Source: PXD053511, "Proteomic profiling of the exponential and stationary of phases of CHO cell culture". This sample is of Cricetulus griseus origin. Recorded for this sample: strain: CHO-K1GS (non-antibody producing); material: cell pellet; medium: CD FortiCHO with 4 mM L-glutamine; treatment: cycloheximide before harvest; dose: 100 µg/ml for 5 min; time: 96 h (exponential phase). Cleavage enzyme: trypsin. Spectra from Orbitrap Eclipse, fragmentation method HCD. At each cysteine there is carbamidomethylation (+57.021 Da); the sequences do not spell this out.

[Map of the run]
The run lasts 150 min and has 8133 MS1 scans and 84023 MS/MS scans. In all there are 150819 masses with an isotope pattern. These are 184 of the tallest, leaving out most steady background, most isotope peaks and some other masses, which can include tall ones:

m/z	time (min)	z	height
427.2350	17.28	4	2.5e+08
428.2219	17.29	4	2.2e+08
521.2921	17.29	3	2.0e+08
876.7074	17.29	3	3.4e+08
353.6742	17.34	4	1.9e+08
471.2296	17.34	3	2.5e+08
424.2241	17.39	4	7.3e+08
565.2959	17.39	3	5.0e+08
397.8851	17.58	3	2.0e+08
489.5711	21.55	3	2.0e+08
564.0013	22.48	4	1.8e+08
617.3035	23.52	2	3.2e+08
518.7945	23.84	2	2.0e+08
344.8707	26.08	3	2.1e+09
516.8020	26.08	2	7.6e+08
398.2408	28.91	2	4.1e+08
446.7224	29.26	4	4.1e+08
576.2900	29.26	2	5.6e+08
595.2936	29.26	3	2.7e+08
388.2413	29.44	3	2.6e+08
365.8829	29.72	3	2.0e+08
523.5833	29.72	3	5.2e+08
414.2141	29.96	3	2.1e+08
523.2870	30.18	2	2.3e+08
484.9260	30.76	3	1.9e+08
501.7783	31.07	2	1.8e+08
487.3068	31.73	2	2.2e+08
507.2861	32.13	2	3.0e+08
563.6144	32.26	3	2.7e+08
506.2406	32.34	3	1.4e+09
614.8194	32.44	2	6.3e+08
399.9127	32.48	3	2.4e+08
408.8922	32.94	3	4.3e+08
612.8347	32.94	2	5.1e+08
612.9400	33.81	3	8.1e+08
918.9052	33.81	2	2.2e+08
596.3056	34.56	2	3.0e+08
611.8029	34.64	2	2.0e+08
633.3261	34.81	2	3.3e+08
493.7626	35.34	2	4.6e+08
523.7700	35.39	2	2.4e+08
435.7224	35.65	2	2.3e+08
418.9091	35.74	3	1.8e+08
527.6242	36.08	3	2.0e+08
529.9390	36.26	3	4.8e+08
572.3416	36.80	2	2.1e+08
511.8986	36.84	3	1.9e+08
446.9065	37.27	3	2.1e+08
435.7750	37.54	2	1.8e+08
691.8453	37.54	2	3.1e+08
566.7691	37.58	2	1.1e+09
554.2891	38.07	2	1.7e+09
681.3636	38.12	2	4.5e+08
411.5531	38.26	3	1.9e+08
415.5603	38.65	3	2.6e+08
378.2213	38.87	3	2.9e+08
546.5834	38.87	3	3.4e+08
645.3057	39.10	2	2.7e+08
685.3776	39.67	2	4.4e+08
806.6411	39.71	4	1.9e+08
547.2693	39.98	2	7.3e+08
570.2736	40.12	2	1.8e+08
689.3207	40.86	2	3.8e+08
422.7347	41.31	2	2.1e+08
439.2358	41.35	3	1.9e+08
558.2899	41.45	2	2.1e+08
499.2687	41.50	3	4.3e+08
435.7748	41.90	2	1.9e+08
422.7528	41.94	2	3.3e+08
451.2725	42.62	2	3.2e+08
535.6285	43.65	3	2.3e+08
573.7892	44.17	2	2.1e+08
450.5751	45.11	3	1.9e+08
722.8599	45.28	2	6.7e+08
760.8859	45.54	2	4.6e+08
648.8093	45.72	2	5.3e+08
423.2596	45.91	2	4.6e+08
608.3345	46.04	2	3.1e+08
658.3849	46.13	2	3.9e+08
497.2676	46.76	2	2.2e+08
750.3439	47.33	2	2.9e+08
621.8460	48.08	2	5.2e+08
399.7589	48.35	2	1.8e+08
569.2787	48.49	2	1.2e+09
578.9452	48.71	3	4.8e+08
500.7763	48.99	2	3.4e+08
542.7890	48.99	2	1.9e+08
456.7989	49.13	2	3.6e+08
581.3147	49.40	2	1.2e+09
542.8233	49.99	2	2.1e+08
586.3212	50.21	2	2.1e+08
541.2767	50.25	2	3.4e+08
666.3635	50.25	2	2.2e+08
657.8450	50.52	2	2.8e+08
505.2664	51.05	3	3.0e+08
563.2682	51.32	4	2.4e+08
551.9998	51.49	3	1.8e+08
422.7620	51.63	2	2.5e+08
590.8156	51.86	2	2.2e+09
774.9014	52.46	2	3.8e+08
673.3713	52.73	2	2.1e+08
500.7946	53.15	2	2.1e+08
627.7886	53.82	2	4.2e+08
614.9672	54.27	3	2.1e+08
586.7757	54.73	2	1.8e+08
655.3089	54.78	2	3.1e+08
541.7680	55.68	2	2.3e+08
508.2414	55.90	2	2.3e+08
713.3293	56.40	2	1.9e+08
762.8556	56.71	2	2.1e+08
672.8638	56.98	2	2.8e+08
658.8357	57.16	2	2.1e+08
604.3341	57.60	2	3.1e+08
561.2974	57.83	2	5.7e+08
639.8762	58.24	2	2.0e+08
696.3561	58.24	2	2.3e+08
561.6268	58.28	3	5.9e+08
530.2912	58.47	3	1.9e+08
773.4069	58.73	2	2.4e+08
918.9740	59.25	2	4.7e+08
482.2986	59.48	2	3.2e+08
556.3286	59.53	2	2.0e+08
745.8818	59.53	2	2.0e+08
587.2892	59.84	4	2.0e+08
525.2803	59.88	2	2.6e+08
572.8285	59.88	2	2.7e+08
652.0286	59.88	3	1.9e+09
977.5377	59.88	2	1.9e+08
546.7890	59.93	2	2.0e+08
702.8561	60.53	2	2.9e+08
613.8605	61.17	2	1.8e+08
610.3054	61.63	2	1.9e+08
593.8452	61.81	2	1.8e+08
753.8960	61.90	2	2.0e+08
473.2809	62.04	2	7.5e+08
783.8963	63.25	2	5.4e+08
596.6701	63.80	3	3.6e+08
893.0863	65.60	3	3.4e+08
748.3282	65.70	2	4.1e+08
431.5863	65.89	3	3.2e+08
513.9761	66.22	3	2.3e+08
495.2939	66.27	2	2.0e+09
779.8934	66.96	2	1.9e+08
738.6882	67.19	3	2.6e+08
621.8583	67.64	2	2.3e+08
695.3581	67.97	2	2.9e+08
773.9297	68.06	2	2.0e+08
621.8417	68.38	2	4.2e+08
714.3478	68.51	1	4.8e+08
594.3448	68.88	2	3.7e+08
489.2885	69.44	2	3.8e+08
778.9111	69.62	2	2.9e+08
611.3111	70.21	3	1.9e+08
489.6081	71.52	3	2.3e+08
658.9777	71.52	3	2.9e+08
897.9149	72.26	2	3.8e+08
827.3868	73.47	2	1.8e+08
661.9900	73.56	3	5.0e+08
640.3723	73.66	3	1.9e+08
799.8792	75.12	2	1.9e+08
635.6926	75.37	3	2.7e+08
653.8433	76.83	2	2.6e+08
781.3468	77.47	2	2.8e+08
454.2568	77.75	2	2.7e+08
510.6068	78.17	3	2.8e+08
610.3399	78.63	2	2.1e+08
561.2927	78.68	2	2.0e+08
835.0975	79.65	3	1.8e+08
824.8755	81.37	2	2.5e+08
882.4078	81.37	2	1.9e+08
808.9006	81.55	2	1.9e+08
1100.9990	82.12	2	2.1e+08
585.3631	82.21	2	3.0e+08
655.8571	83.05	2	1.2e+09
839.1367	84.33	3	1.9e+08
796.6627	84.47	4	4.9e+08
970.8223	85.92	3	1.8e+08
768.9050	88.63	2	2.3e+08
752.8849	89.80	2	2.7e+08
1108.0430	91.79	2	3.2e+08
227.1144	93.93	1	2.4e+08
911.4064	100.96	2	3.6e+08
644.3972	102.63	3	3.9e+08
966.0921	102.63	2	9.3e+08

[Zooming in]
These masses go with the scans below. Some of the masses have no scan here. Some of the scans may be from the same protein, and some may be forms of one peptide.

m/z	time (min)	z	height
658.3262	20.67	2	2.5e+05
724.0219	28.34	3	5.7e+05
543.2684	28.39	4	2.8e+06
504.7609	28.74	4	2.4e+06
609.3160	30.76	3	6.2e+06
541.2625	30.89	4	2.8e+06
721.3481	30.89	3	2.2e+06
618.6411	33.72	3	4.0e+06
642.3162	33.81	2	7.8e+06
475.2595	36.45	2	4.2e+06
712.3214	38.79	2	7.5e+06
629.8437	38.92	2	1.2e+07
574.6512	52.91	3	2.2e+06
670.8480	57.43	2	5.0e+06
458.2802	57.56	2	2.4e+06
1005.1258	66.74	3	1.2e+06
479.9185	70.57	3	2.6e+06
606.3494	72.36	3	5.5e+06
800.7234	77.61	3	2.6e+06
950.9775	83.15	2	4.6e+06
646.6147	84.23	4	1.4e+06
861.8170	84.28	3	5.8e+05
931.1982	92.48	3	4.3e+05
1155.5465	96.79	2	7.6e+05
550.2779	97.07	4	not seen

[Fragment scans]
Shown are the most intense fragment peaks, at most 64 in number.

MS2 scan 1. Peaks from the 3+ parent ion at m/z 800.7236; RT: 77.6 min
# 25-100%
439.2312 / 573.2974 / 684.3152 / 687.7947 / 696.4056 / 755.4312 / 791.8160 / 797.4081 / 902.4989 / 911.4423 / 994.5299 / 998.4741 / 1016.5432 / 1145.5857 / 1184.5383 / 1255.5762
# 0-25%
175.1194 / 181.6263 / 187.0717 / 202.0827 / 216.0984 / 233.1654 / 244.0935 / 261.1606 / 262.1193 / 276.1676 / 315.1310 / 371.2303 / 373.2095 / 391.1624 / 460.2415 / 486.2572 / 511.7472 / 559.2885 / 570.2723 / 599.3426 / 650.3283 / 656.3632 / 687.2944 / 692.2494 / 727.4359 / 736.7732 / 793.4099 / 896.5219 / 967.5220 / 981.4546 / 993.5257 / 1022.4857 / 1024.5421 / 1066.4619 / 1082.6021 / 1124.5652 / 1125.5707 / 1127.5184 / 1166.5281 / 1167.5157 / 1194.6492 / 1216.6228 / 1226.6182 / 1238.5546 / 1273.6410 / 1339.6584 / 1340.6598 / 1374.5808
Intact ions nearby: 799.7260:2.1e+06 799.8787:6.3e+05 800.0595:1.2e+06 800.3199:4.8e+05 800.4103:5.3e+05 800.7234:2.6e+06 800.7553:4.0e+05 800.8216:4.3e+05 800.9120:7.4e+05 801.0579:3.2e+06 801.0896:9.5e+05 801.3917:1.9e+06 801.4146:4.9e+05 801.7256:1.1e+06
Peak annotations:
  175.1194 y1
  187.0717 internal-GE
  202.0827 internal-SN
  216.0984 internal-NE-CO
  244.0935 internal-NE
  262.1193 internal-FN
  276.1676 y2
  315.1310 internal-NEA
  371.2303 b3
  391.1624 internal-FNE
  439.2312 y3
  486.2572 b4
  570.2723 y4
  573.2974 b10^2
  599.3426 b5
  656.3632 b6
  684.3152 y5
  727.4359 a7
  755.4312 b7
  902.4989 b8
  911.4423 y7
  998.4741 y8
  1016.5432 b9
  1127.5184 y9
  1145.5857 b10
  1166.5281 y10-H2O
  1167.5157 y10-NH3
  1184.5383 y10
  1216.6228 b11
  1238.5546 y11-NH3
  1255.5762 y11
  1273.6410 b12
Peptide call: KLEDLGVFNEAGESNLNMYTR [very strong, 99%]
Probable second peptide in the scan: AAQHELPASEGEVWSLPVPVER, charge 3, m/z 801.08; its peaks: b6 650.3283, y6 696.4056, y8 896.5219, y9 1082.6021

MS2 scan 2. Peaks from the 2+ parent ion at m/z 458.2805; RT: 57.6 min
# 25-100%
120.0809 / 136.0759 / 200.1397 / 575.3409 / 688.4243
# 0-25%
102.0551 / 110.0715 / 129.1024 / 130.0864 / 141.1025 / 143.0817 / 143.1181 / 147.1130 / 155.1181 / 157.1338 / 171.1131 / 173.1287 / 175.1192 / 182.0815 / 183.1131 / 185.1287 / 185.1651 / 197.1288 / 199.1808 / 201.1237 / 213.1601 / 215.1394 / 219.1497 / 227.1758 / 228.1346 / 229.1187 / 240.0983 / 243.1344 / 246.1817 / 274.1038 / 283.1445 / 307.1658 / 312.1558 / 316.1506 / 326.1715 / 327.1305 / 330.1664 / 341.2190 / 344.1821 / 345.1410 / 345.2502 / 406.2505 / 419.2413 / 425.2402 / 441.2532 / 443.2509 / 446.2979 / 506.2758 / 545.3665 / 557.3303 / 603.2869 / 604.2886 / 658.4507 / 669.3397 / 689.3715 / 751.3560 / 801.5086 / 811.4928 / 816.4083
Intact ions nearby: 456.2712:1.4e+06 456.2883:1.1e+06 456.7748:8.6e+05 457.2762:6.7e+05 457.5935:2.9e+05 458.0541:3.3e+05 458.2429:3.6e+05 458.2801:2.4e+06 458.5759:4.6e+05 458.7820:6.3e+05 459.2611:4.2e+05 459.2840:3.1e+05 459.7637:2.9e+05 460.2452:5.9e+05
Peak annotations:
  102.0551 Imm-E
  129.1024 y1-H2O
  130.0864 y1-NH3
  147.1130 y1
  173.1287 internal-TV-CO
  183.1131 internal-TV-H2O
  199.1808 internal-LL-CO
  200.1397 a2
  201.1237 internal-TV
  215.1394 y4-NH3^2
  227.1758 internal-LL
  228.1346 b2
  243.1344 internal-LE
  246.1817 y2
  312.1558 internal-ETV-H2O
  326.1715 internal-LET-H2O
  330.1664 internal-ETV
  341.2190 b3
  344.1821 internal-LET
  345.2502 y3
  443.2509 internal-LETV
  446.2979 y4
  557.3303 y5-H2O
  575.3409 y5
  688.4243 y6
  801.5086 y7
Peptide call: NLLETVVK [very strong, 99%]

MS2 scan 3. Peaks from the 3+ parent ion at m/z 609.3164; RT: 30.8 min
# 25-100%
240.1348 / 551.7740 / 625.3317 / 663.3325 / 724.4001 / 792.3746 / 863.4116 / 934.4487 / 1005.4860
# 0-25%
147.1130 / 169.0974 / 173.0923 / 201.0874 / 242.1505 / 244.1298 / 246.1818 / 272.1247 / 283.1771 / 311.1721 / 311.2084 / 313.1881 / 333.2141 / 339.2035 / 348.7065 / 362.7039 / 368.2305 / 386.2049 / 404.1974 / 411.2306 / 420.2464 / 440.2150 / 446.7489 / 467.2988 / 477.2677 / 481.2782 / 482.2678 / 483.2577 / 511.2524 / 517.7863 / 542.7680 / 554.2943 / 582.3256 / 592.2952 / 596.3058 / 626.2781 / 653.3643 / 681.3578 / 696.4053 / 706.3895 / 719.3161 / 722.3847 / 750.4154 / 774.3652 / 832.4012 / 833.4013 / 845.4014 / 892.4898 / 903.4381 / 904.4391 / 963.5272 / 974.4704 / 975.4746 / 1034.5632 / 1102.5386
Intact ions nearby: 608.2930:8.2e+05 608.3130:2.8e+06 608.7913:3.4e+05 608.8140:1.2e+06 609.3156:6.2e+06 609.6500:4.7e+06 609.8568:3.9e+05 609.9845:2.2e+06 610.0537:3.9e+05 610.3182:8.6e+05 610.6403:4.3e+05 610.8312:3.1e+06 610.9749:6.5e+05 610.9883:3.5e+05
Peak annotations:
  147.1130 y1
  169.0974 internal-PA
  173.0923 internal-AE-CO
  201.0874 internal-AE
  240.1348 internal-PAA
  242.1505 internal-AAV
  244.1298 internal-DK
  246.1818 y2
  272.1247 internal-AAE
  311.1721 internal-PAAA
  333.2141 y3
  339.2035 internal-PAAV
  362.7039 b8^2
  368.2305 internal-KPAA
  386.2049 b4
  411.2306 b9^2
  420.2464 y4
  440.2150 internal-PAAAE
  446.7489 b10^2
  477.2677 y5
  482.2678 b11^2
  483.2577 b5
  511.2524 internal-PAAAEA
  517.7863 b12^2
  542.7680 y12-H2O^2
  551.7740 y12^2
  554.2943 b6
  592.2952 y6
  625.3317 b7
  663.3325 y7
  696.4053 a8
  706.3895 b8-H2O
  724.4001 b8
  774.3652 y8-H2O
  792.3746 y8
  845.4014 y9-H2O
  863.4116 y9
  892.4898 b10
  934.4487 y10
  963.5272 b11
  1005.4860 y11
  1034.5632 b12
  1102.5386 y12
Peptide call: AADKPAAVPAAAEADGSSVK [very strong, 99%]

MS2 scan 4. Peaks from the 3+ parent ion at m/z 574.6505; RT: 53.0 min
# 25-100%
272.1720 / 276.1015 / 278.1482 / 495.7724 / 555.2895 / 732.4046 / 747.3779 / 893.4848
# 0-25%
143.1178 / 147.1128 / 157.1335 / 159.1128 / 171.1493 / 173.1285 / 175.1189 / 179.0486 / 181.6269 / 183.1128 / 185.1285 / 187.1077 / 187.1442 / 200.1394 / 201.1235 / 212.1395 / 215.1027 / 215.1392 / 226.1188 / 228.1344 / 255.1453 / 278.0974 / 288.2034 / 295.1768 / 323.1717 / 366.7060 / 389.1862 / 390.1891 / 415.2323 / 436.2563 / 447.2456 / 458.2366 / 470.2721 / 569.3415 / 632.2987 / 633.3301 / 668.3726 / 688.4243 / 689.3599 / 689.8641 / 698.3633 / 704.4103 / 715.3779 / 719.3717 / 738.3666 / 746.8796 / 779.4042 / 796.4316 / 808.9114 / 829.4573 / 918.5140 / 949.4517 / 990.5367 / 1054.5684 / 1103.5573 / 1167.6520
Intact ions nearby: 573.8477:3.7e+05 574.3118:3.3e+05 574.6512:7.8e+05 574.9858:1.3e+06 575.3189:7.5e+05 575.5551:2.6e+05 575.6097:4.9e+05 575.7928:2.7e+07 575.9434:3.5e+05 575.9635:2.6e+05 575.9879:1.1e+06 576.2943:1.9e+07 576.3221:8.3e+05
Peak annotations:
  175.1189 y1
  200.1394 internal-NI-CO
  226.1188 b2-NH3
  228.1344 internal-NI
  255.1453 y2-NH3
  272.1720 y2
  278.1482 y5^2
  323.1717 internal-PPQ
  366.7060 b6^2
  415.2323 b7^2
  436.2563 internal-PPQL
  447.2456 y8^2
  458.2366 y4
  470.2721 b4
  495.7724 y9^2
  555.2895 y5
  569.3415 b5
  668.3726 y6
  704.4103 a6
  715.3779 b6-NH3
  732.4046 b6
  779.4042 y7-NH3
  796.4316 y7
  829.4573 b7
  893.4848 y8
  990.5367 y9
  1054.5684 b9
  1167.6520 b10
Peptide call: KNNIVYPPQLPGEPR [very strong, 99%]

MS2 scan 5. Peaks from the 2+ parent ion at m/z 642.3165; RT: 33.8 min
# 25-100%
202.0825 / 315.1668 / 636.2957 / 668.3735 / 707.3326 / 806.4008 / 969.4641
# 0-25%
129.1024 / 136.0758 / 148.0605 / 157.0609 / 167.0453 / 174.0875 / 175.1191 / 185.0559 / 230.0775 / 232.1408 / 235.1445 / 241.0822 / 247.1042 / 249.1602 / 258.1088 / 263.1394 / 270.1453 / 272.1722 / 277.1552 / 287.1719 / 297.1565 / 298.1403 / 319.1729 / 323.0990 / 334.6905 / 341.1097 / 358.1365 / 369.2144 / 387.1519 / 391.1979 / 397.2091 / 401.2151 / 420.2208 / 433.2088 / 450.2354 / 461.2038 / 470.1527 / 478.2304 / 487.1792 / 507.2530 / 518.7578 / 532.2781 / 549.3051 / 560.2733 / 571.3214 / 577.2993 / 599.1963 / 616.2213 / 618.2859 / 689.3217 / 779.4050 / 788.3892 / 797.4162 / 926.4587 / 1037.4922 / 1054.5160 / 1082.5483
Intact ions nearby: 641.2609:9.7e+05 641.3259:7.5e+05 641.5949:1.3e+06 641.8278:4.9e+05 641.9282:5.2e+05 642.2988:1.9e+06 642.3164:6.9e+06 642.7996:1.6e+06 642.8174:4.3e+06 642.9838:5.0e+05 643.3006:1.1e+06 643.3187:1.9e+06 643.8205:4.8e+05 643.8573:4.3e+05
Peak annotations:
  136.0758 Imm-Y
  174.0875 a2
  175.1191 y1
  185.0559 b2-NH3
  202.0825 b2
  232.1408 y2
  235.1445 internal-YV-CO
  249.1602 internal-LY-CO
  263.1394 internal-YV
  277.1552 internal-LY
  287.1719 a3
  297.1565 b3-H2O
  298.1403 b3-NH3
  315.1668 b3
  319.1729 y3
  391.1979 internal-NLY
  420.2208 y4
  450.2354 a4
  461.2038 b4-NH3
  478.2304 b4
  507.2530 y5
  549.3051 a5
  560.2733 b5-NH3
  577.2993 b5
  618.2859 y6-H2O
  636.2957 y6
  689.3217 y7-H2O
  707.3326 y7
  788.3892 y8-H2O
  806.4008 y8
  969.4641 y9
  1082.5483 y10
Peptide call: SNLYVAESTSGR [very strong, 99%]
Probable second peptide in the scan: DNQEEPGLEPR, charge 2, m/z 642.30; its peaks: b2 230.0775, y2 272.1722, b3 358.1365, y3 401.2151, b4 487.1792, y5 571.3214, b5 616.2213, y6 668.3735, y7 797.4162, y8 926.4587, y9 1054.5160

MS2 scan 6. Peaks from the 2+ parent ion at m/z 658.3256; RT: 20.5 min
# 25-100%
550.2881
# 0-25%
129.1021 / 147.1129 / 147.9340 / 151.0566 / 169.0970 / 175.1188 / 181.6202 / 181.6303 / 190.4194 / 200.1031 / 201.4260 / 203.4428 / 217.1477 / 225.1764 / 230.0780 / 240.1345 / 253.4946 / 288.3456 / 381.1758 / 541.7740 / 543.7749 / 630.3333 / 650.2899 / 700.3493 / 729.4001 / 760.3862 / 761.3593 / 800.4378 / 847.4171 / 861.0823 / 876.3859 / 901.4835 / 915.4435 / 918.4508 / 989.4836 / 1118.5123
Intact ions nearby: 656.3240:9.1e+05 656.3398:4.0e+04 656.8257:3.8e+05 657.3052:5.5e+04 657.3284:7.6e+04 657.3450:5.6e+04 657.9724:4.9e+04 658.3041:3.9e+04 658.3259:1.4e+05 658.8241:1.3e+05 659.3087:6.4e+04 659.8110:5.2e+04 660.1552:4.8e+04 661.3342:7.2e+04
Peak annotations:
  175.1188 y1
  230.0780 b2
  630.3333 y5
  729.4001 y6
  800.4378 y7
  901.4835 y8
Peptide call: DNGQTAVNNQVR [strong, 90%]

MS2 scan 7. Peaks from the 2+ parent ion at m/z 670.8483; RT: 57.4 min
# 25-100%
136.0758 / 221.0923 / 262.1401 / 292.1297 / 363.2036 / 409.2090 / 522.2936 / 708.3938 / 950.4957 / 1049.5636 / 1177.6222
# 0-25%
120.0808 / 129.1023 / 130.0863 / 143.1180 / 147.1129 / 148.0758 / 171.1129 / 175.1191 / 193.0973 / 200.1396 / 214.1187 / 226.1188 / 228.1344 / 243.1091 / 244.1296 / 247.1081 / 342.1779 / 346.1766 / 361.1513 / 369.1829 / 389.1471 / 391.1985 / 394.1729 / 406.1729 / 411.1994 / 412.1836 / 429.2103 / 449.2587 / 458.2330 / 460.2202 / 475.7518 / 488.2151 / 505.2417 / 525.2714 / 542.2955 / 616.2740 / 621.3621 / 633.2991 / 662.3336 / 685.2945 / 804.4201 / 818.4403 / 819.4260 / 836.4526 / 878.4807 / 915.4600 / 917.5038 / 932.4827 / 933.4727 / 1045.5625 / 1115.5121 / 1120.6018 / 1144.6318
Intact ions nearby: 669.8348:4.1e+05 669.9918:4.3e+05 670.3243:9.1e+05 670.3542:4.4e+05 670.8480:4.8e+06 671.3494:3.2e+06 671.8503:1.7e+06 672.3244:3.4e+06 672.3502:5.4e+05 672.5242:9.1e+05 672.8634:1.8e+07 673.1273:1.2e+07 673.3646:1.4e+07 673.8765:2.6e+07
Peak annotations:
  120.0808 Imm-F
  129.1023 y1-H2O
  130.0863 y1-NH3
  136.0758 Imm-Y
  143.1180 internal-AV-CO
  147.1129 y1
  171.1129 internal-AV
  193.0973 a2
  214.1187 internal-VN
  221.0923 b2
  228.1344 internal-GAV
  243.1091 internal-NQ
  244.1296 y2-H2O
  262.1401 y2
  292.1297 b3
  342.1779 internal-VNQ
  363.2036 a4
  391.1985 b4
  409.2090 y3
  475.7518 y8^2
  488.2151 b5-NH3
  505.2417 b5
  522.2936 y4
  616.2740 b6-NH3
  621.3621 y5
  633.2991 b6
  662.3336 prec-NH3^2
  708.3938 y6
  818.4403 y7-H2O
  819.4260 y7-NH3
  836.4526 y7
  915.4600 b9-NH3
  932.4827 b9
  933.4727 y8-NH3
  950.4957 y8
  1049.5636 y9
  1120.6018 y10
  1177.6222 y11
Peptide call: YGAVNQSVLFDK [very strong, 99%]
Probable second peptide in the scan: GNKEPNPMVQLSVQDVTR, charge 3, m/z 671.35; its peaks: y1 175.1191, b4 429.2103, y7 804.4201, y8 917.5038, y9 1045.5625, y10 1144.6318

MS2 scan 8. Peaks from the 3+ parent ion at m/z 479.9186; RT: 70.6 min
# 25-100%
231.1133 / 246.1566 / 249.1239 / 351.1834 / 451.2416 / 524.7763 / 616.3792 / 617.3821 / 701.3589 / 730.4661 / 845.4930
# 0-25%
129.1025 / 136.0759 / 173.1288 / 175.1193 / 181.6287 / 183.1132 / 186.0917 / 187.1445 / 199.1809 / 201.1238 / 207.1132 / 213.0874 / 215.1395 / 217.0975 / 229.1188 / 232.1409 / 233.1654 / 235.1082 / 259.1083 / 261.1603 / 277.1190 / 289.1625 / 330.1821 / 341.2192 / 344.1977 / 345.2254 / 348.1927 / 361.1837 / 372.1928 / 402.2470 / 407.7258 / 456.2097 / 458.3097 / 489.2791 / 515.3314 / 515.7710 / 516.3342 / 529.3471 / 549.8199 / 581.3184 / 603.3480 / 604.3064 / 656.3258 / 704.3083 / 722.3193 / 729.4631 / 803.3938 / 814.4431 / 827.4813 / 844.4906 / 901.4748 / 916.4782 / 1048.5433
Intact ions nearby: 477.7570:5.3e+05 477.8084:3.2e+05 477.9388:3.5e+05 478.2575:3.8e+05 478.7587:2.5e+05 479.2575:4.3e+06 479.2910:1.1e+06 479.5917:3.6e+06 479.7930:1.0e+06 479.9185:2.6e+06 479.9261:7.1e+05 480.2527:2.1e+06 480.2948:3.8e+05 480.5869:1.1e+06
Peak annotations:
  173.1288 internal-SL-CO
  175.1193 y1
  183.1132 internal-SL-H2O
  201.1238 internal-SL
  207.1132 internal-FS-CO
  213.0874 internal-PD
  217.0975 internal-FS-H2O
  233.1654 internal-FL-CO
  235.1082 internal-FS
  246.1566 y2
  249.1239 a2
  259.1083 b2-H2O
  261.1603 internal-FL
  277.1190 b2
  330.1821 internal-LFS-H2O
  348.1927 internal-LFS
  351.1834 y6^2
  361.1837 y3
  372.1928 b3-H2O
  407.7258 y7^2
  451.2416 y8^2
  456.2097 internal-PDKD
  489.2791 y4
  515.7710 y9-H2O^2
  524.7763 y9^2
  581.3184 y10^2
  604.3064 y5
  701.3589 y6
  814.4431 y7
  901.4748 y8
  1048.5433 y9
Peptide call: EFLFSLPDKDAR [very strong, 99%]
Probable second peptide in the scan: IDLTLLNR, charge 2, m/z 479.29; its peaks: b2 229.1188, y2 289.1625, y3 402.2470, y4 515.3314, y5 616.3792, y6 729.4631, y7 844.4906

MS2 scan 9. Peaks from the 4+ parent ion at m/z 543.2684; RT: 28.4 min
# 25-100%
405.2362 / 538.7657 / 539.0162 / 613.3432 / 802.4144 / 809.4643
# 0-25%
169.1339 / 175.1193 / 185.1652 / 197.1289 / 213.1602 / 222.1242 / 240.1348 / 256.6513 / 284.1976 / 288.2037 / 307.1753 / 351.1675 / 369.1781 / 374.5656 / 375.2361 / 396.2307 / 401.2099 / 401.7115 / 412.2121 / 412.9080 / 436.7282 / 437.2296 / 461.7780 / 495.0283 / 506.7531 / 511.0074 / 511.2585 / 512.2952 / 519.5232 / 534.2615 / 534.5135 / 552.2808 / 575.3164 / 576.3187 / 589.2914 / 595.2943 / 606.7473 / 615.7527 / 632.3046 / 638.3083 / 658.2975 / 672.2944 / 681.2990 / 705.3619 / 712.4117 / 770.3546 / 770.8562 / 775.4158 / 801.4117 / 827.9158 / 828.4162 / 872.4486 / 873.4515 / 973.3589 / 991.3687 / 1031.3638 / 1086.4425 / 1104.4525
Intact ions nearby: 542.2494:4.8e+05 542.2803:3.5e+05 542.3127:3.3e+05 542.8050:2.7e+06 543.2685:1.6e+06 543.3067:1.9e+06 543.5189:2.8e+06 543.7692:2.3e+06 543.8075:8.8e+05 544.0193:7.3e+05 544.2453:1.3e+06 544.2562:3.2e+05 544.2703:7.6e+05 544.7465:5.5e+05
Peak annotations:
  169.1339 internal-PV-CO
  175.1193 y1
  197.1289 internal-PV
  240.1348 b2-H2O
  256.6513 y4^2
  288.2037 y2
  307.1753 y5^2
  369.1781 b3-H2O
  374.5656 y10^3
  375.2361 y3
  396.2307 y7-H2O^2
  405.2362 y7^2
  412.9080 y11^3
  461.7780 y8^2
  511.0074 y17^4
  511.2585 y17^4 isotope
  512.2952 y4
  538.7657 prec-H2O^4
  539.0162 prec-NH3^4
  552.2808 y14^3
  595.2943 y15^3
  613.3432 y5
  615.7527 b10-H2O^2
  638.3083 y16^3
  672.2944 b11-H2O^2
  681.2990 b11^2
  712.4117 y6
  770.3546 b13-H2O^2
  770.8562 b13-H2O^2 isotope
  809.4643 y7
  827.9158 y14^2
  828.4162 y14^2 isotope
  1031.3638 b8-H2O
Peptide call: EKEECEEDKAIPVTHSLR [very strong, 99%]

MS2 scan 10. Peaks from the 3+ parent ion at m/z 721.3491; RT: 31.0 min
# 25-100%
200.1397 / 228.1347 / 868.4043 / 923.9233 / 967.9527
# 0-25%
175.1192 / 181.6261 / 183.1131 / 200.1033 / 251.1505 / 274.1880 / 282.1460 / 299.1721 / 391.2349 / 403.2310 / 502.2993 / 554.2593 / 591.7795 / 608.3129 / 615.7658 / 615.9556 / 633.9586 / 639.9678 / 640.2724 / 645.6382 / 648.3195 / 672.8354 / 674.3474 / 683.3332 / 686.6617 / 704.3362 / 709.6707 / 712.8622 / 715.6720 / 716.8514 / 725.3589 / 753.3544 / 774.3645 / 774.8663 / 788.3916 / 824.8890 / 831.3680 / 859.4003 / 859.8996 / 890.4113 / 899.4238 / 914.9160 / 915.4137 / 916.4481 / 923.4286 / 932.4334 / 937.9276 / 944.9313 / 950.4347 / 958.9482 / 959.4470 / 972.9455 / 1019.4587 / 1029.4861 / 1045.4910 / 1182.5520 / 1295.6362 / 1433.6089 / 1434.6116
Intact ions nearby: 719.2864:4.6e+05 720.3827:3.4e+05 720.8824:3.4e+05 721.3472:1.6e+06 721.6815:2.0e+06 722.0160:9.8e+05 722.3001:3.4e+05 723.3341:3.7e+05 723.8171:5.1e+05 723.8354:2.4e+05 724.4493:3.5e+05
Peak annotations:
  175.1192 y1
  200.1033 internal-AQ
  200.1397 a2
  228.1347 b2
  251.1505 internal-HL
  274.1880 y2
  282.1460 b3-NH3
  299.1721 b3
  403.2310 y3
  502.2993 y4
  591.7795 y10^2
  645.6382 y17^3
  648.3195 y11^2
  674.3474 y6
  683.3332 y18^3
  715.6720 prec-NH3^3
  716.8514 y12^2
  774.3645 y13^2
  774.8663 y13^2 isotope
  788.3916 y7
  824.8890 y14^2
  859.4003 y15-H2O^2
  859.8996 y15-NH3^2
  868.4043 y15^2
  899.4238 y8-NH3
  916.4481 y8
  923.4286 y16-H2O^2
  923.9233 y16-NH3^2
  932.4334 y16^2
  944.9313 b17^2
  958.9482 y17-H2O^2
  959.4470 y17-NH3^2
  967.9527 y17^2
  1045.4910 y9
  1182.5520 y10
  1295.6362 y11
Peptide call: NIAQSTDHLHEQNGDVEVR [very strong, 99%]

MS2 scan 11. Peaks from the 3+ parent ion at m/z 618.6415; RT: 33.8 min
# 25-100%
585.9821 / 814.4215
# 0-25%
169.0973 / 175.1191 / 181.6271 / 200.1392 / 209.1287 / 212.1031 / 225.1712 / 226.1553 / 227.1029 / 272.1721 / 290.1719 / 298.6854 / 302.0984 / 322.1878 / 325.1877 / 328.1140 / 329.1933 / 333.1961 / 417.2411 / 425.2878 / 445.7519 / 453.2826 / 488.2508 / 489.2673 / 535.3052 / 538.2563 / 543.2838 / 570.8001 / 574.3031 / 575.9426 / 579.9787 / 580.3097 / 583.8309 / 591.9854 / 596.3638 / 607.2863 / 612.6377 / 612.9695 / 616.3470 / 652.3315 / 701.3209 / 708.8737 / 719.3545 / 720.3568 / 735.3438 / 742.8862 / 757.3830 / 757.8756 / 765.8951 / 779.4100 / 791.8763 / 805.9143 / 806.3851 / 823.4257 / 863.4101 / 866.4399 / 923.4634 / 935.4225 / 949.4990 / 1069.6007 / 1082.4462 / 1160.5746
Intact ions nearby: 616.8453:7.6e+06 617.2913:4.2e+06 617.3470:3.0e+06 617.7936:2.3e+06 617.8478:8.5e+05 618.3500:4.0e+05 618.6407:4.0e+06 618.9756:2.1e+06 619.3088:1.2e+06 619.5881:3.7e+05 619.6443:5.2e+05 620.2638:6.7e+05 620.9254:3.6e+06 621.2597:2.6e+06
Peak annotations:
  169.0973 internal-PA
  175.1191 y1
  209.1287 b2-NH3
  212.1031 internal-PN
  226.1553 b2
  272.1721 y2
  290.1719 y5-NH3^2
  298.6854 y5^2
  322.1878 b3-H2O
  325.1877 internal-PNI
  333.1961 y6-H3PO4^2
  417.2411 y8-H3PO4^2
  425.2878 a4
  445.7519 y9-H3PO4^2
  453.2826 b4
  488.2508 internal-PNIY
  489.2673 y10-H3PO4^2
  538.2563 y10^2
  570.8001 y11-H3PO4^2
  575.9426 y15^3
  585.9821 prec-H3PO4^3
  596.3638 y5
  612.6377 prec-H2O^3
  612.9695 prec-NH3^3
  616.3470 b5
  652.3315 y12-H3PO4^2
  701.3209 y12^2
  708.8737 y13-H3PO4^2
  742.8862 b14-H3PO4^2
  765.8951 y14-H3PO4^2
  779.4100 b6
  791.8763 b14^2
  814.4215 y15-H3PO4^2
  863.4101 y15^2
  866.4399 b7
  923.4634 b8
  1160.5746 b11-H3PO4
Peptide call: KPNIYYSGPAS(ph)PARPR [very strong, 98%]

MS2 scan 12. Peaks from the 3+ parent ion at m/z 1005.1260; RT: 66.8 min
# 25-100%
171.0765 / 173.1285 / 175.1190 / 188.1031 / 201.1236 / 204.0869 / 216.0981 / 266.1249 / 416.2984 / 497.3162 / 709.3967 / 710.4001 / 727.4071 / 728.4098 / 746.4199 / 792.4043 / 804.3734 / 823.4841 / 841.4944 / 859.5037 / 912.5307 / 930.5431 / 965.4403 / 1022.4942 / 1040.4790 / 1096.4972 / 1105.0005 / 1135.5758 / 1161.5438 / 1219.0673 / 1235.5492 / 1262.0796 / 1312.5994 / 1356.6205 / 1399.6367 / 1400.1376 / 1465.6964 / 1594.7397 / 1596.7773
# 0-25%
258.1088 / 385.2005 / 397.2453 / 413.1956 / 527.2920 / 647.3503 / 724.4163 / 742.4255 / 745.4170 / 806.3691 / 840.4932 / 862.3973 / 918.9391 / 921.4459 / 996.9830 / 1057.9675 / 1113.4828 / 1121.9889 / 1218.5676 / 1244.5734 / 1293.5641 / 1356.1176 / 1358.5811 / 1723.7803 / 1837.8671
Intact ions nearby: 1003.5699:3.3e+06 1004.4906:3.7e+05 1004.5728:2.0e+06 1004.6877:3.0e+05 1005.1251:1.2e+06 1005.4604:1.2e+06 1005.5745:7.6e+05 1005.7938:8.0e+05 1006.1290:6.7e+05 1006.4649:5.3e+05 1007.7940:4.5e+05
Peak annotations:
  188.1031 a2
  216.0981 b2
  416.2984 y3
  792.4043 y6
  862.3973 y14^2
  918.9391 y15^2
  921.4459 y7
  1022.4942 y8
  1040.4790 y17^2
  1096.4972 y18-NH3^2
  1105.0005 y18^2
  1135.5758 y9
  1161.5438 y19^2
  1218.5676 y20^2
  1219.0673 y20^2 isotope
  1262.0796 y21^2
  1312.5994 y22^2
  1356.1176 y23^2
  1356.6205 y23^2 isotope
  1399.6367 y24^2
  1400.1376 y24^2 isotope
  1465.6964 y12
  1594.7397 y13
  1723.7803 y14
Peptide call: NTSSTSNIENELEESNEITECTDLRK [very strong, 99%]

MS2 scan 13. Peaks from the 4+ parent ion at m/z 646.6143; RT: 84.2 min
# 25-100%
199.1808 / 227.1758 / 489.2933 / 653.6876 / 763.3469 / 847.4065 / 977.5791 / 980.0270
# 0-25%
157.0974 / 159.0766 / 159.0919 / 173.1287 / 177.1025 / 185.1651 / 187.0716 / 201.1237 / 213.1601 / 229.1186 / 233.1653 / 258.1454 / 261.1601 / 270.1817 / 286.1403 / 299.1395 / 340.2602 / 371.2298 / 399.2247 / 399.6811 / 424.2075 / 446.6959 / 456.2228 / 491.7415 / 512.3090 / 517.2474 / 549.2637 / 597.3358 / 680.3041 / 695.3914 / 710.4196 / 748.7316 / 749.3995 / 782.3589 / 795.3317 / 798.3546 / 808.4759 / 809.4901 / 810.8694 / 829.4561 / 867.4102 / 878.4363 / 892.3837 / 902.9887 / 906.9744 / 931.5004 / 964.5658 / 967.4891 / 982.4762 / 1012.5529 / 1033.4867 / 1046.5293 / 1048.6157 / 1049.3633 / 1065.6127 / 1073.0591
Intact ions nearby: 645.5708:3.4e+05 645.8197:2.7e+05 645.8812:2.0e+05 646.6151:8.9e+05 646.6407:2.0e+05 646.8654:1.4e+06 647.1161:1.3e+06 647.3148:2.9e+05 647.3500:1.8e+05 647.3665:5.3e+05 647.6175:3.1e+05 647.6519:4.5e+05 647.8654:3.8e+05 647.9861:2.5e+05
Peak annotations:
  157.0974 internal-VG
  159.0766 internal-GE-CO
  185.1651 internal-IV-CO
  187.0716 internal-GE
  199.1808 a2
  213.1601 internal-IV
  227.1758 b2
  258.1454 y2-H2O
  270.1817 internal-IVG
  286.1403 internal-VGE
  340.2602 b3
  371.2298 y3-H2O
  399.2247 internal-IVGE
  489.2933 y9^2
  597.3358 y5
  653.6876 y19^3
  710.4196 y6
  748.7316 y22^3
  809.4901 y7
  829.4561 y16^2
  902.9887 y17^2
  931.5004 y18^2
  977.5791 y9
  980.0270 y19^2
  1048.6157 y10
  1073.0591 y21^2
Peptide call: LLIVGEPGFGQSSHLAPAVIHALEK [very strong, 99%]

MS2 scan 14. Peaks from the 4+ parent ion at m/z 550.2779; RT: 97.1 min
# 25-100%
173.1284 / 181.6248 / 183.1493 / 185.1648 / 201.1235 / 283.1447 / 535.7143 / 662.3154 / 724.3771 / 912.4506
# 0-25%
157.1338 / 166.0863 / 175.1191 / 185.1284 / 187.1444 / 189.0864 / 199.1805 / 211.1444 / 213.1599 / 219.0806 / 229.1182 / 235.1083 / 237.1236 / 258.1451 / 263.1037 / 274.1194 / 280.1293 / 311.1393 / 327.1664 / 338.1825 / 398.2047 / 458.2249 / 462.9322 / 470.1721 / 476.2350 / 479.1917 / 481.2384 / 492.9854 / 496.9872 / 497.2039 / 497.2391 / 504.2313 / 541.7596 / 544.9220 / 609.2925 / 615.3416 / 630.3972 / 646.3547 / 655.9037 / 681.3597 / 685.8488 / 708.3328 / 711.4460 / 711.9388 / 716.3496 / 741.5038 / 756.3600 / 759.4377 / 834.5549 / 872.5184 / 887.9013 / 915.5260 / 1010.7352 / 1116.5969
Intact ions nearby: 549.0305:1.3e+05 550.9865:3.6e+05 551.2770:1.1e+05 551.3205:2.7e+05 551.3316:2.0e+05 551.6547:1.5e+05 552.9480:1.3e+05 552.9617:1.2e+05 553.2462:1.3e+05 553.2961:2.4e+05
Peak annotations: nothing assigned
Peptide call: unknown

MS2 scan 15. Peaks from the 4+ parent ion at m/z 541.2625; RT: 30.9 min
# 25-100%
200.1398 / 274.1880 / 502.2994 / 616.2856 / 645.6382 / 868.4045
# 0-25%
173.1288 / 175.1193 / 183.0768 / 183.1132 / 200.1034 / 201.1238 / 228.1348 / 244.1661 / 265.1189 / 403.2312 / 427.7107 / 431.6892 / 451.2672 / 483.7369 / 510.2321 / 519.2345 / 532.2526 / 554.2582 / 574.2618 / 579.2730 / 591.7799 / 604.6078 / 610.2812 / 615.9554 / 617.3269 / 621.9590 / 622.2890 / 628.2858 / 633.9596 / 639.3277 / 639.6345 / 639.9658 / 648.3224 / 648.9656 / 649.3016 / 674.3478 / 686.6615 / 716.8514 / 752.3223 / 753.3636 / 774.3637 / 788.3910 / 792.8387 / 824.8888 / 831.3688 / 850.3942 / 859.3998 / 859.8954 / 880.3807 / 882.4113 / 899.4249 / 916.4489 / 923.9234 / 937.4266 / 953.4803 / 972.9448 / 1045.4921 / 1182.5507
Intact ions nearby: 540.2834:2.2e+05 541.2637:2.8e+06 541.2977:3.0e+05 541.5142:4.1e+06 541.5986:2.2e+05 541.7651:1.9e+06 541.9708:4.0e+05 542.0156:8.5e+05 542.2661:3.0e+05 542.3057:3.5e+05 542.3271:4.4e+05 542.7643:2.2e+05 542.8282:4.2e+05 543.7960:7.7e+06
The same neutral mass as scan 10, in a different charge state and at about the same time. Shared peaks include scan 10's y10, y10^2, y11^2, y12^2, y13^2, y14^2, y15^2 and y17^3.
Peak annotations:
  175.1193 y1
  200.1034 internal-AQ
  200.1398 a2
  228.1348 b2
  274.1880 y2
  403.2312 y3
  502.2994 y4
  579.2730 y15^3
  591.7799 y10^2
  617.3269 y5
  621.9590 y16^3
  622.2890 y16^3 isotope
  645.6382 y17^3
  648.3224 y11^2
  674.3478 y6
  716.8514 y12^2
  774.3637 y13^2
  788.3910 y7
  824.8888 y14^2
  859.3998 y15-H2O^2
  859.8954 y15-NH3^2
  868.4045 y15^2
  899.4249 y8-NH3
  916.4489 y8
  923.9234 y16-NH3^2
  1045.4921 y9
  1182.5507 y10
Peptide call: NIAQSTDHLHEQNGDVEVR [very strong, 99%]

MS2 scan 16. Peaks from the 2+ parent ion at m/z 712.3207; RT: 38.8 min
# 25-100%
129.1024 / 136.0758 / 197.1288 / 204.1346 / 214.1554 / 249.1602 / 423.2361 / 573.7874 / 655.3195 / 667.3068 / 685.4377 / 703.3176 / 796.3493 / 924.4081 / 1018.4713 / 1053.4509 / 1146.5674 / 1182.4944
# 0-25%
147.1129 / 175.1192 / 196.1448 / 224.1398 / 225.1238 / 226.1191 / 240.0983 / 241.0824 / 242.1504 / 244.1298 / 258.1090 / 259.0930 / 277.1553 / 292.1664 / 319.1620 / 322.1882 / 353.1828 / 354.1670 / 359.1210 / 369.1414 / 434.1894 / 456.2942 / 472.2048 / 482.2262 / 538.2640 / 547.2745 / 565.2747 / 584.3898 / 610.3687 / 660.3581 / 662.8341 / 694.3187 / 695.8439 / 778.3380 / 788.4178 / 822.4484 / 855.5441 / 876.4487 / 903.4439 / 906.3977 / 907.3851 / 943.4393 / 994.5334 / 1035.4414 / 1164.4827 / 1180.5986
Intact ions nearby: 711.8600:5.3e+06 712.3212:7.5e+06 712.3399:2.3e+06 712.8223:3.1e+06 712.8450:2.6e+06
Peak annotations:
  175.1192 y1
  214.1554 a2
  224.1398 b2-H2O
  225.1238 b2-NH3
  240.0983 internal-EQ-H2O
  241.0824 internal-EE-H2O
  242.1504 b2
  258.1090 internal-EQ
  259.0930 internal-EE
  322.1882 y2
  353.1828 b3-H2O
  354.1670 b3-NH3
  423.2361 y3
  482.2262 b4-H2O
  538.2640 y4
  667.3068 y5
  703.3176 prec-H2O^2
  778.3380 y6-H2O
  796.3493 y6
  906.3977 y7-H2O
  907.3851 y7-NH3
  924.4081 y7
  1035.4414 y8-H2O
  1053.4509 y8
  1164.4827 y9-H2O
  1182.4944 y9
Peptide call: QLEEQEEDTFR [very strong, 99%]
Probable second peptide in the scan: LYKDDQLLDDGK, charge 2, m/z 711.86; its peaks: y1 147.1129, y2 204.1346, b2 277.1553, y3 319.1620, y4 434.1894, y5 547.2745, y6 660.3581, y7 788.4178, b7 876.4487, y8 903.4439, y9 1018.4713, y10 1146.5674

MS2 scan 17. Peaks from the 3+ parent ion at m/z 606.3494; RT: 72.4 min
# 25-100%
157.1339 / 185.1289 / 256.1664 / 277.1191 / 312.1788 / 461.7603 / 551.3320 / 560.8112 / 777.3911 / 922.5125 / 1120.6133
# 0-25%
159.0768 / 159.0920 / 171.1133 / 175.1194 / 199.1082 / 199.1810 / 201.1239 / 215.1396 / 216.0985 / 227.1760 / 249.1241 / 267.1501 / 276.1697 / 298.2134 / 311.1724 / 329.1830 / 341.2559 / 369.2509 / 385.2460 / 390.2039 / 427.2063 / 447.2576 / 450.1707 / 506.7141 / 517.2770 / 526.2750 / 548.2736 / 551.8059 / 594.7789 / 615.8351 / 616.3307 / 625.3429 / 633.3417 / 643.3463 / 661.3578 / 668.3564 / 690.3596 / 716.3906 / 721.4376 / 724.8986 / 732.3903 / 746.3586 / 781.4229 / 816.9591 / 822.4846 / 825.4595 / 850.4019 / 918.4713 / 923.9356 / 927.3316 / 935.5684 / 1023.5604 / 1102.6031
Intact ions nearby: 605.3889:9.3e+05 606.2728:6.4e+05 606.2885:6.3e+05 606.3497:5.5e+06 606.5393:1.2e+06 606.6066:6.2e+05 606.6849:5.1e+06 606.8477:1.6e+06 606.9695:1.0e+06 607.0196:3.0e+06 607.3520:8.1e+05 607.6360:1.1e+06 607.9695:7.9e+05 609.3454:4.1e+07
Peak annotations:
  157.1339 a2
  171.1133 internal-PT-CO
  175.1194 y1
  185.1289 b2
  199.1082 internal-PT
  199.1810 internal-IL-CO
  201.1239 internal-LS
  216.0985 internal-SQ
  227.1760 internal-IL
  256.1664 b3
  298.2134 internal-LAI
  311.1724 internal-LSQ-H2O
  312.1788 y2
  329.1830 internal-LSQ
  341.2559 a4
  369.2509 b4
  385.2460 internal-AILS
  427.2063 y3
  461.7603 y8^2
  526.2750 y4
  551.8059 y10-H2O^2
  560.8112 y10^2
  615.8351 y11-H2O^2
  616.3307 y11-NH3^2
  625.3429 y5
  668.3564 y12^2
  716.3906 y13-NH3^2
  724.8986 y13^2
  816.9591 y15^2
  825.4595 y7
  922.5125 y8
  1023.5604 y9
  1102.6031 y10-H2O
  1120.6133 y10
Peptide call: ALAILSQPTPSLVVDHR [very strong, 99%]

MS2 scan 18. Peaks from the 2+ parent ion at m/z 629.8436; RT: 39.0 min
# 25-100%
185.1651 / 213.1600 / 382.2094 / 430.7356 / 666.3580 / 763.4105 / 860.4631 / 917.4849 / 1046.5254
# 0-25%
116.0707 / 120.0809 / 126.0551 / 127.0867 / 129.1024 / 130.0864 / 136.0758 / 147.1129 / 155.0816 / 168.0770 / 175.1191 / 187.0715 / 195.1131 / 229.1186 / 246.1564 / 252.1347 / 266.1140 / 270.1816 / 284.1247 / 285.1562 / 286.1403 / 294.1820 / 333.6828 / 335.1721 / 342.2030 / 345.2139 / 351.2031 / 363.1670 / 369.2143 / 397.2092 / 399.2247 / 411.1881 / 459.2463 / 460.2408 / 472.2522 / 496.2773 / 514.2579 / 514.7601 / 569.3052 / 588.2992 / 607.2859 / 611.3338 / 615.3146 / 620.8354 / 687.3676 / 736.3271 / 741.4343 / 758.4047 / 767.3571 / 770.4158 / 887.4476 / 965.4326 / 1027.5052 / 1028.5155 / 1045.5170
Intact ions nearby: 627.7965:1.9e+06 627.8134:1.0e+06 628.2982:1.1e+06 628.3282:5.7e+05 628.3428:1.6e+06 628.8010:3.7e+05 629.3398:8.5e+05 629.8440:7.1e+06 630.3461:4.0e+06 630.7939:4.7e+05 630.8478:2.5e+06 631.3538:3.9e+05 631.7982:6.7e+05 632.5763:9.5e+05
Peak annotations:
  127.0867 internal-GP-CO
  155.0816 internal-GP
  175.1191 y1
  185.1651 a2
  187.0715 internal-EG
  195.1131 internal-PP
  213.1600 b2
  229.1186 internal-VE
  246.1564 y2
  252.1347 internal-GPP
  266.1140 internal-EGP-H2O
  284.1247 internal-EGP
  286.1403 internal-VEG
  333.6828 y6^2
  342.2030 b3
  382.2094 y7^2
  399.2247 b4
  430.7356 y8^2
  459.2463 y9^2
  472.2522 y4
  496.2773 b5
  514.7601 y10-H2O^2
  569.3052 y5
  615.3146 internal-PPPPPE
  620.8354 prec-H2O^2
  666.3580 y6
  763.4105 y7
  860.4631 y8
  917.4849 y9
  1028.5155 y10-H2O
  1046.5254 y10
Peptide call: LVEGPPPPPEAR [very strong, 99%]
Probable second peptide in the scan: VLGTEAVQDPTK, charge 2, m/z 629.34; its peaks: y1 147.1129, b3 270.1816, y3 345.2139, y4 460.2408, y5 588.2992, y6 687.3676, y7 758.4047, y8 887.4476, y10 1045.5170

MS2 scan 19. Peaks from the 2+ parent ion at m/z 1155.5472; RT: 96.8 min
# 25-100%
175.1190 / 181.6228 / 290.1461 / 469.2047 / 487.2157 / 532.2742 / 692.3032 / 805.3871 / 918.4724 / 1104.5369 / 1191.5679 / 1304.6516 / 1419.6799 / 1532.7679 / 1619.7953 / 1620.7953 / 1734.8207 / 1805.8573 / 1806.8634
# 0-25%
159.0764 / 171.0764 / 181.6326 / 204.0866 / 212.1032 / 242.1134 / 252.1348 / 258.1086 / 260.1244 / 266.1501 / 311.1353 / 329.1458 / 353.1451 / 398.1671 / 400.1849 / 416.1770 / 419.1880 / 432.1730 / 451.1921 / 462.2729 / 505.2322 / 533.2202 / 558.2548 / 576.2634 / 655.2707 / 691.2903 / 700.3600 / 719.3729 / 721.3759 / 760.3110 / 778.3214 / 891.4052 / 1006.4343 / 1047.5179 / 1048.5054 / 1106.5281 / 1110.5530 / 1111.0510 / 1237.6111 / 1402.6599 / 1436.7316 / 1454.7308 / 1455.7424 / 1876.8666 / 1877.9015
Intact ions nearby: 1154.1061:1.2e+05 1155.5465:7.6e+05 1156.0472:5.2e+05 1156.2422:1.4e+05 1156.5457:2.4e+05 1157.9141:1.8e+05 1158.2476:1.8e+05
Peak annotations:
  159.0764 b2
  175.1190 y1
  242.1134 b3-H2O
  258.1086 internal-AAD
  260.1244 b3
  290.1461 y2
  329.1458 b4-H2O
  416.1770 b5-H2O
  419.1880 y3
  487.2157 b6-H2O
  532.2742 y4
  558.2548 b7-H2O
  576.2634 b7
  691.2903 b8
  692.3032 y5
  760.3110 b9-H2O
  778.3214 b9
  805.3871 y6
  891.4052 b10
  918.4724 y7
  1006.4343 b11
  1047.5179 y8
  1104.5369 y9
  1191.5679 y10
  1304.6516 y11
  1402.6599 y12-NH3
  1419.6799 y12
  1532.7679 y13
  1619.7953 y14
  1620.7953 y14 isotope
  1734.8207 y15
  1805.8573 y16
  1806.8634 y16 isotope
Peptide call: SATSSAADSLDLSGELLCLEDR [very strong, 99%]

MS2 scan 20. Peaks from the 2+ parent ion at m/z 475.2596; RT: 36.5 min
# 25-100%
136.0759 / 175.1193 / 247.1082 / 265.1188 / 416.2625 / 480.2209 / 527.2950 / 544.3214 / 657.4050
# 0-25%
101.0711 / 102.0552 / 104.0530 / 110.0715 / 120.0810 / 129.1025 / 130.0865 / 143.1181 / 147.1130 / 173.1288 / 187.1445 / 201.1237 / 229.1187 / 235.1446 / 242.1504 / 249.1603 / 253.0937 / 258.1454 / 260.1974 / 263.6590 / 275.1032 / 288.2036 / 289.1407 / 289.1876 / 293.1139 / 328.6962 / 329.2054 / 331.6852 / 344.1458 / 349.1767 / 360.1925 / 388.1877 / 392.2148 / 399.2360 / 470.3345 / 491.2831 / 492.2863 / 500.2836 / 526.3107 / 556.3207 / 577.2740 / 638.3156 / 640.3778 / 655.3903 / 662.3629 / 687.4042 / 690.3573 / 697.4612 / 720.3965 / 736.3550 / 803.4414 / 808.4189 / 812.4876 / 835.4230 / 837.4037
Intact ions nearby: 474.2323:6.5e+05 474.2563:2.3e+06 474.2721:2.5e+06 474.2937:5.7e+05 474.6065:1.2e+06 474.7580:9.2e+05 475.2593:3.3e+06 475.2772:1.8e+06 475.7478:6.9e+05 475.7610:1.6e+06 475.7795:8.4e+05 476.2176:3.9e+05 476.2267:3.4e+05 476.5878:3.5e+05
Peak annotations:
  101.0711 Imm-Q
  102.0552 a1
  136.0759 Imm-Y
  175.1193 y1
  242.1504 internal-IQ
  265.1188 a2
  275.1032 b2-H2O
  288.2036 y2
  293.1139 b2
  329.2054 y5^2
  388.1877 b3-H2O
  399.2360 y3-NH3
  416.2625 y3
  526.3107 y4-H2O
  527.2950 y4-NH3
  544.3214 y4
  640.3778 y5-NH3
  657.4050 y5
  803.4414 y6-NH3
Peptide call: EYIQQLR [very strong, 99%]
Probable second peptide in the scan: HDLNPLIK, charge 2, m/z 475.28; its peaks: y1 147.1130, b2 253.0937, y2 260.1974, y4 470.3345, b4 480.2209, b5 577.2740, b6 690.3573, y6 697.4612, y7 812.4876

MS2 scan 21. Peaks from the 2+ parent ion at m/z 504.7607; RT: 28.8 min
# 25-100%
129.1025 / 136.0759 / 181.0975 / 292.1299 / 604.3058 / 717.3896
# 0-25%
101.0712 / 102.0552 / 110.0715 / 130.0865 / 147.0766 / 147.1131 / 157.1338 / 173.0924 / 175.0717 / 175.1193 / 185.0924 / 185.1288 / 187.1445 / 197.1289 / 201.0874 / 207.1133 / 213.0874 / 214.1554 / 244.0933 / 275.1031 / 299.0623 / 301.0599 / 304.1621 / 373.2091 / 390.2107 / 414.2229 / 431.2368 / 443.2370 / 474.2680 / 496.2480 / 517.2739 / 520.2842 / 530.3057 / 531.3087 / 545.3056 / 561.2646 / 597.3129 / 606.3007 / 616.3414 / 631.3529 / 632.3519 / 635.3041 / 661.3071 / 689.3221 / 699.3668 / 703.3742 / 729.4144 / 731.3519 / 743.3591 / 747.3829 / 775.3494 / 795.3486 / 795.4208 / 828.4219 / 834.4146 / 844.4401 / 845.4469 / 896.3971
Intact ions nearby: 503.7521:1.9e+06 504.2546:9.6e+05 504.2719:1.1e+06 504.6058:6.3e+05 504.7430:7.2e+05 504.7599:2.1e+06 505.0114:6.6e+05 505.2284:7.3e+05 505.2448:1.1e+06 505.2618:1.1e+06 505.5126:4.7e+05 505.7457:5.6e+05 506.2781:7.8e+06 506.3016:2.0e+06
Peak annotations:
  101.0712 Imm-Q
  136.0759 Imm-Y
  147.0766 internal-SS-CO
  175.0717 internal-SS
  175.1193 y1
  207.1133 y4-NH3^2
  275.1031 b2-NH3
  292.1299 b2
  414.2229 y8-H2O^2
  496.2480 prec-NH3^2
  517.2739 y5
  561.2646 b5-H2O
  604.3058 y6
  717.3896 y7
  828.4219 y8-NH3
  845.4469 y8
Peptide call: YQLSSTGPR [very strong, 99%]

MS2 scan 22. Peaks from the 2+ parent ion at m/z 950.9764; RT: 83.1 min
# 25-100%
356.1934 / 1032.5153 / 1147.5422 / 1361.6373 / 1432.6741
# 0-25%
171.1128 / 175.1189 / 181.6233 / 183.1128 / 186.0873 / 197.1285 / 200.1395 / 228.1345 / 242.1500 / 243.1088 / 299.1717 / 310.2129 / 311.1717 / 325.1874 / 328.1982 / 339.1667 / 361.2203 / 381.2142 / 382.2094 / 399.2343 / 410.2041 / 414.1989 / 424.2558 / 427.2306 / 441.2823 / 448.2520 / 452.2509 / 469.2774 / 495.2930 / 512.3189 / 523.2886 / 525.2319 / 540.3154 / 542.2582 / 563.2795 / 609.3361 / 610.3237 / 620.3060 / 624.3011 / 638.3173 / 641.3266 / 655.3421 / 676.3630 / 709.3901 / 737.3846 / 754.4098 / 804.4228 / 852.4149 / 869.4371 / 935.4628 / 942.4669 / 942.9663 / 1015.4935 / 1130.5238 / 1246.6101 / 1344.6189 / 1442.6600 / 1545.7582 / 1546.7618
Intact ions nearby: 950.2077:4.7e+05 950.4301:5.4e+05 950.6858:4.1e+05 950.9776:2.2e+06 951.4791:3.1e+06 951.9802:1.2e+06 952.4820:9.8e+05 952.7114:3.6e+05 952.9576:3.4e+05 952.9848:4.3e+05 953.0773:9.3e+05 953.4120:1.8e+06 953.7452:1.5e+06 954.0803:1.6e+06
Peak annotations:
  171.1128 b2
  175.1189 y1
  186.0873 internal-AN
  200.1395 internal-NL-CO
  228.1345 internal-NL
  242.1500 b3
  243.1088 internal-GAN
  299.1717 internal-ANL
  328.1982 a4
  339.1667 b4-NH3
  356.1934 b4
  361.2203 y3
  414.1989 internal-NLAD
  441.2823 a5
  448.2520 y4
  452.2509 b5-NH3
  469.2774 b5
  512.3189 a6
  523.2886 b6-NH3
  540.3154 b6
  563.2795 y5
  638.3173 b7-NH3
  655.3421 b7
  676.3630 y6
  737.3846 b8-NH3
  754.4098 b8
  804.4228 y7
  852.4149 b9-NH3
  869.4371 b9
  935.4628 y8
  942.4669 prec-NH3^2
  942.9663 prec-NH3^2 isotope
  1015.4935 y9-NH3
  1032.5153 y9
  1130.5238 y10-NH3
  1147.5422 y10
  1246.6101 y11
  1344.6189 y12-NH3
  1361.6373 y12
  1432.6741 y13
  1545.7582 y14
  1546.7618 y14 isotope
Peptide call: IGANLADVDPMQLDSSVR [very strong, 99%]

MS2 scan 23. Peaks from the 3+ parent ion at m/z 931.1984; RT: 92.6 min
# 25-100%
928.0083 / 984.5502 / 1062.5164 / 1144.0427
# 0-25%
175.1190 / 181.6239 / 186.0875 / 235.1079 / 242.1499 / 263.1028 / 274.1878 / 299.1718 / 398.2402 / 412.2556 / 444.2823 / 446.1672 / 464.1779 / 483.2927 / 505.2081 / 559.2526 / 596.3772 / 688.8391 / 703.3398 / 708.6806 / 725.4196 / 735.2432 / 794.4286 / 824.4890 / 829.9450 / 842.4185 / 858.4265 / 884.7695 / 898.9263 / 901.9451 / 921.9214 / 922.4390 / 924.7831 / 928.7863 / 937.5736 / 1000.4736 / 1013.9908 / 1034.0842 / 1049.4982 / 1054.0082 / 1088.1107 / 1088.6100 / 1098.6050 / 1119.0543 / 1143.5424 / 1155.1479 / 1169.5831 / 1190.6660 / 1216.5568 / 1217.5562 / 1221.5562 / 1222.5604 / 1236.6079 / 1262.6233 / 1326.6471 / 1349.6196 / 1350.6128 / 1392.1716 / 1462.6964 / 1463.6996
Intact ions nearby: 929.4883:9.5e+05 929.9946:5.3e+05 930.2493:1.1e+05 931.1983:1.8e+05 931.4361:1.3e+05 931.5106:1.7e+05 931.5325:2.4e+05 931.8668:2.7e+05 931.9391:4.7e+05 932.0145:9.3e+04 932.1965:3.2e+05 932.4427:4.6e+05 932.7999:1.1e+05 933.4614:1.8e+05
Peak annotations:
  175.1190 y1
  242.1499 internal-LQ
  274.1878 y2
  412.2556 b4
  483.2927 b5
  596.3772 b6
  725.4196 b7
  794.4286 y14^2
  824.4890 b8
  829.9450 y15^2
  928.0083 y17^2
  937.5736 b9
  984.5502 y18^2
  1034.0842 y19^2
  1098.6050 y20^2
  1155.1479 y21^2
  1190.6660 y22^2
Peptide call: AVLQALEVLPVAPPPEPRPLTAEEVR [strong, 90%]

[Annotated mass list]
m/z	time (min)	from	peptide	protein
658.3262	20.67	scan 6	DNGQTAVNNQVR	ATPase family AAA domain-containing protein 2 (A0A9J7GL84)
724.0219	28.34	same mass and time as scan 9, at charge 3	EKEECEEDKAIPVTHSLR	ATPase family AAA domain-containing protein 2 (A0A9J7GL84)
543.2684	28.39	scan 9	EKEECEEDKAIPVTHSLR	ATPase family AAA domain-containing protein 2 (A0A9J7GL84)
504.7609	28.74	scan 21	YQLSSTGPR	ATPase family AAA domain-containing protein 2 (A0A9J7GL84)
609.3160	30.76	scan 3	AADKPAAVPAAAEADGSSVK	ATPase family AAA domain-containing protein 2 (A0A9J7GL84)
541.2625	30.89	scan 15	NIAQSTDHLHEQNGDVEVR	ATPase family AAA domain-containing protein 2 (A0A9J7GL84)
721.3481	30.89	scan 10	NIAQSTDHLHEQNGDVEVR	ATPase family AAA domain-containing protein 2 (A0A9J7GL84)
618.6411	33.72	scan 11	KPNIYYSGPAS(ph)PARPR	ATPase family AAA domain-containing protein 2 (A0A9J7GL84)
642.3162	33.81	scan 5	SNLYVAESTSGR	Mrpl22
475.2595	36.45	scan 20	EYIQQLR	Mrpl22
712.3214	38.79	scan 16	QLEEQEEDTFR	ATPase family AAA domain-containing protein 2 (A0A9J7GL84)
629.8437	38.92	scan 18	LVEGPPPPPEAR	Mrpl22
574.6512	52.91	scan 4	KNNIVYPPQLPGEPR	Mrpl22
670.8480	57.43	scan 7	YGAVNQSVLFDK	ATPase family AAA domain-containing protein 2 (A0A9J7GL84)
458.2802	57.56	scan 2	NLLETVVK	ATPase family AAA domain-containing protein 2 (A0A9J7GL84)
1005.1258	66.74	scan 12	NTSSTSNIENELEESNEITECTDLRK	ATPase family AAA domain-containing protein 2 (A0A9J7GL84)
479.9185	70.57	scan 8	EFLFSLPDKDAR	ATPase family AAA domain-containing protein 2 (A0A9J7GL84)
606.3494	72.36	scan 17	ALAILSQPTPSLVVDHR	ATPase family AAA domain-containing protein 2 (A0A9J7GL84)
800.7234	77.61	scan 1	KLEDLGVFNEAGESNLNMYTR	ATPase family AAA domain-containing protein 2 (A0A9J7GL84)
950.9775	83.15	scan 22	IGANLADVDPMQLDSSVR	ATPase family AAA domain-containing protein 2 (A0A9J7GL84)
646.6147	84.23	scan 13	LLIVGEPGFGQSSHLAPAVIHALEK	ATPase family AAA domain-containing protein 2 (A0A9J7GL84)
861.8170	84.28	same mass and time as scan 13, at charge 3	LLIVGEPGFGQSSHLAPAVIHALEK	ATPase family AAA domain-containing protein 2 (A0A9J7GL84)
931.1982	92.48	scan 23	AVLQALEVLPVAPPPEPRPLTAEEVR	ATPase family AAA domain-containing protein 2 (A0A9J7GL84)
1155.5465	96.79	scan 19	SATSSAADSLDLSGELLCLEDR	ATPase family AAA domain-containing protein 2 (A0A9J7GL84)
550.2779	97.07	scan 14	unknown	-

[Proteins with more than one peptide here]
- Scans 1, 2, 3, 6, 7, 8, 9, 10, 11, 12, 13, 15, 16, 17, 19, 21, 22 and 23: 17 peptides of ATPase family AAA domain-containing protein 2 (LOC100756717, A0A9J7GL84). These scans cover residues 14-35, 45-64, 118-135, 138-156, 165-176, 202-222, 305-329, 394-411, 580-591, 782-806, 938-974, 1175-1186, 1228-1253, 1303-1319 and 1323-1330 of its 1379 residues.
- Scans 4, 5, 18 and 20: 4 peptides of Large ribosomal subunit protein uL22m (Mrpl22, A0A9J7GD42). These scans cover residues 65-79, 149-160, 189-200 and 209-215 of its 223 residues.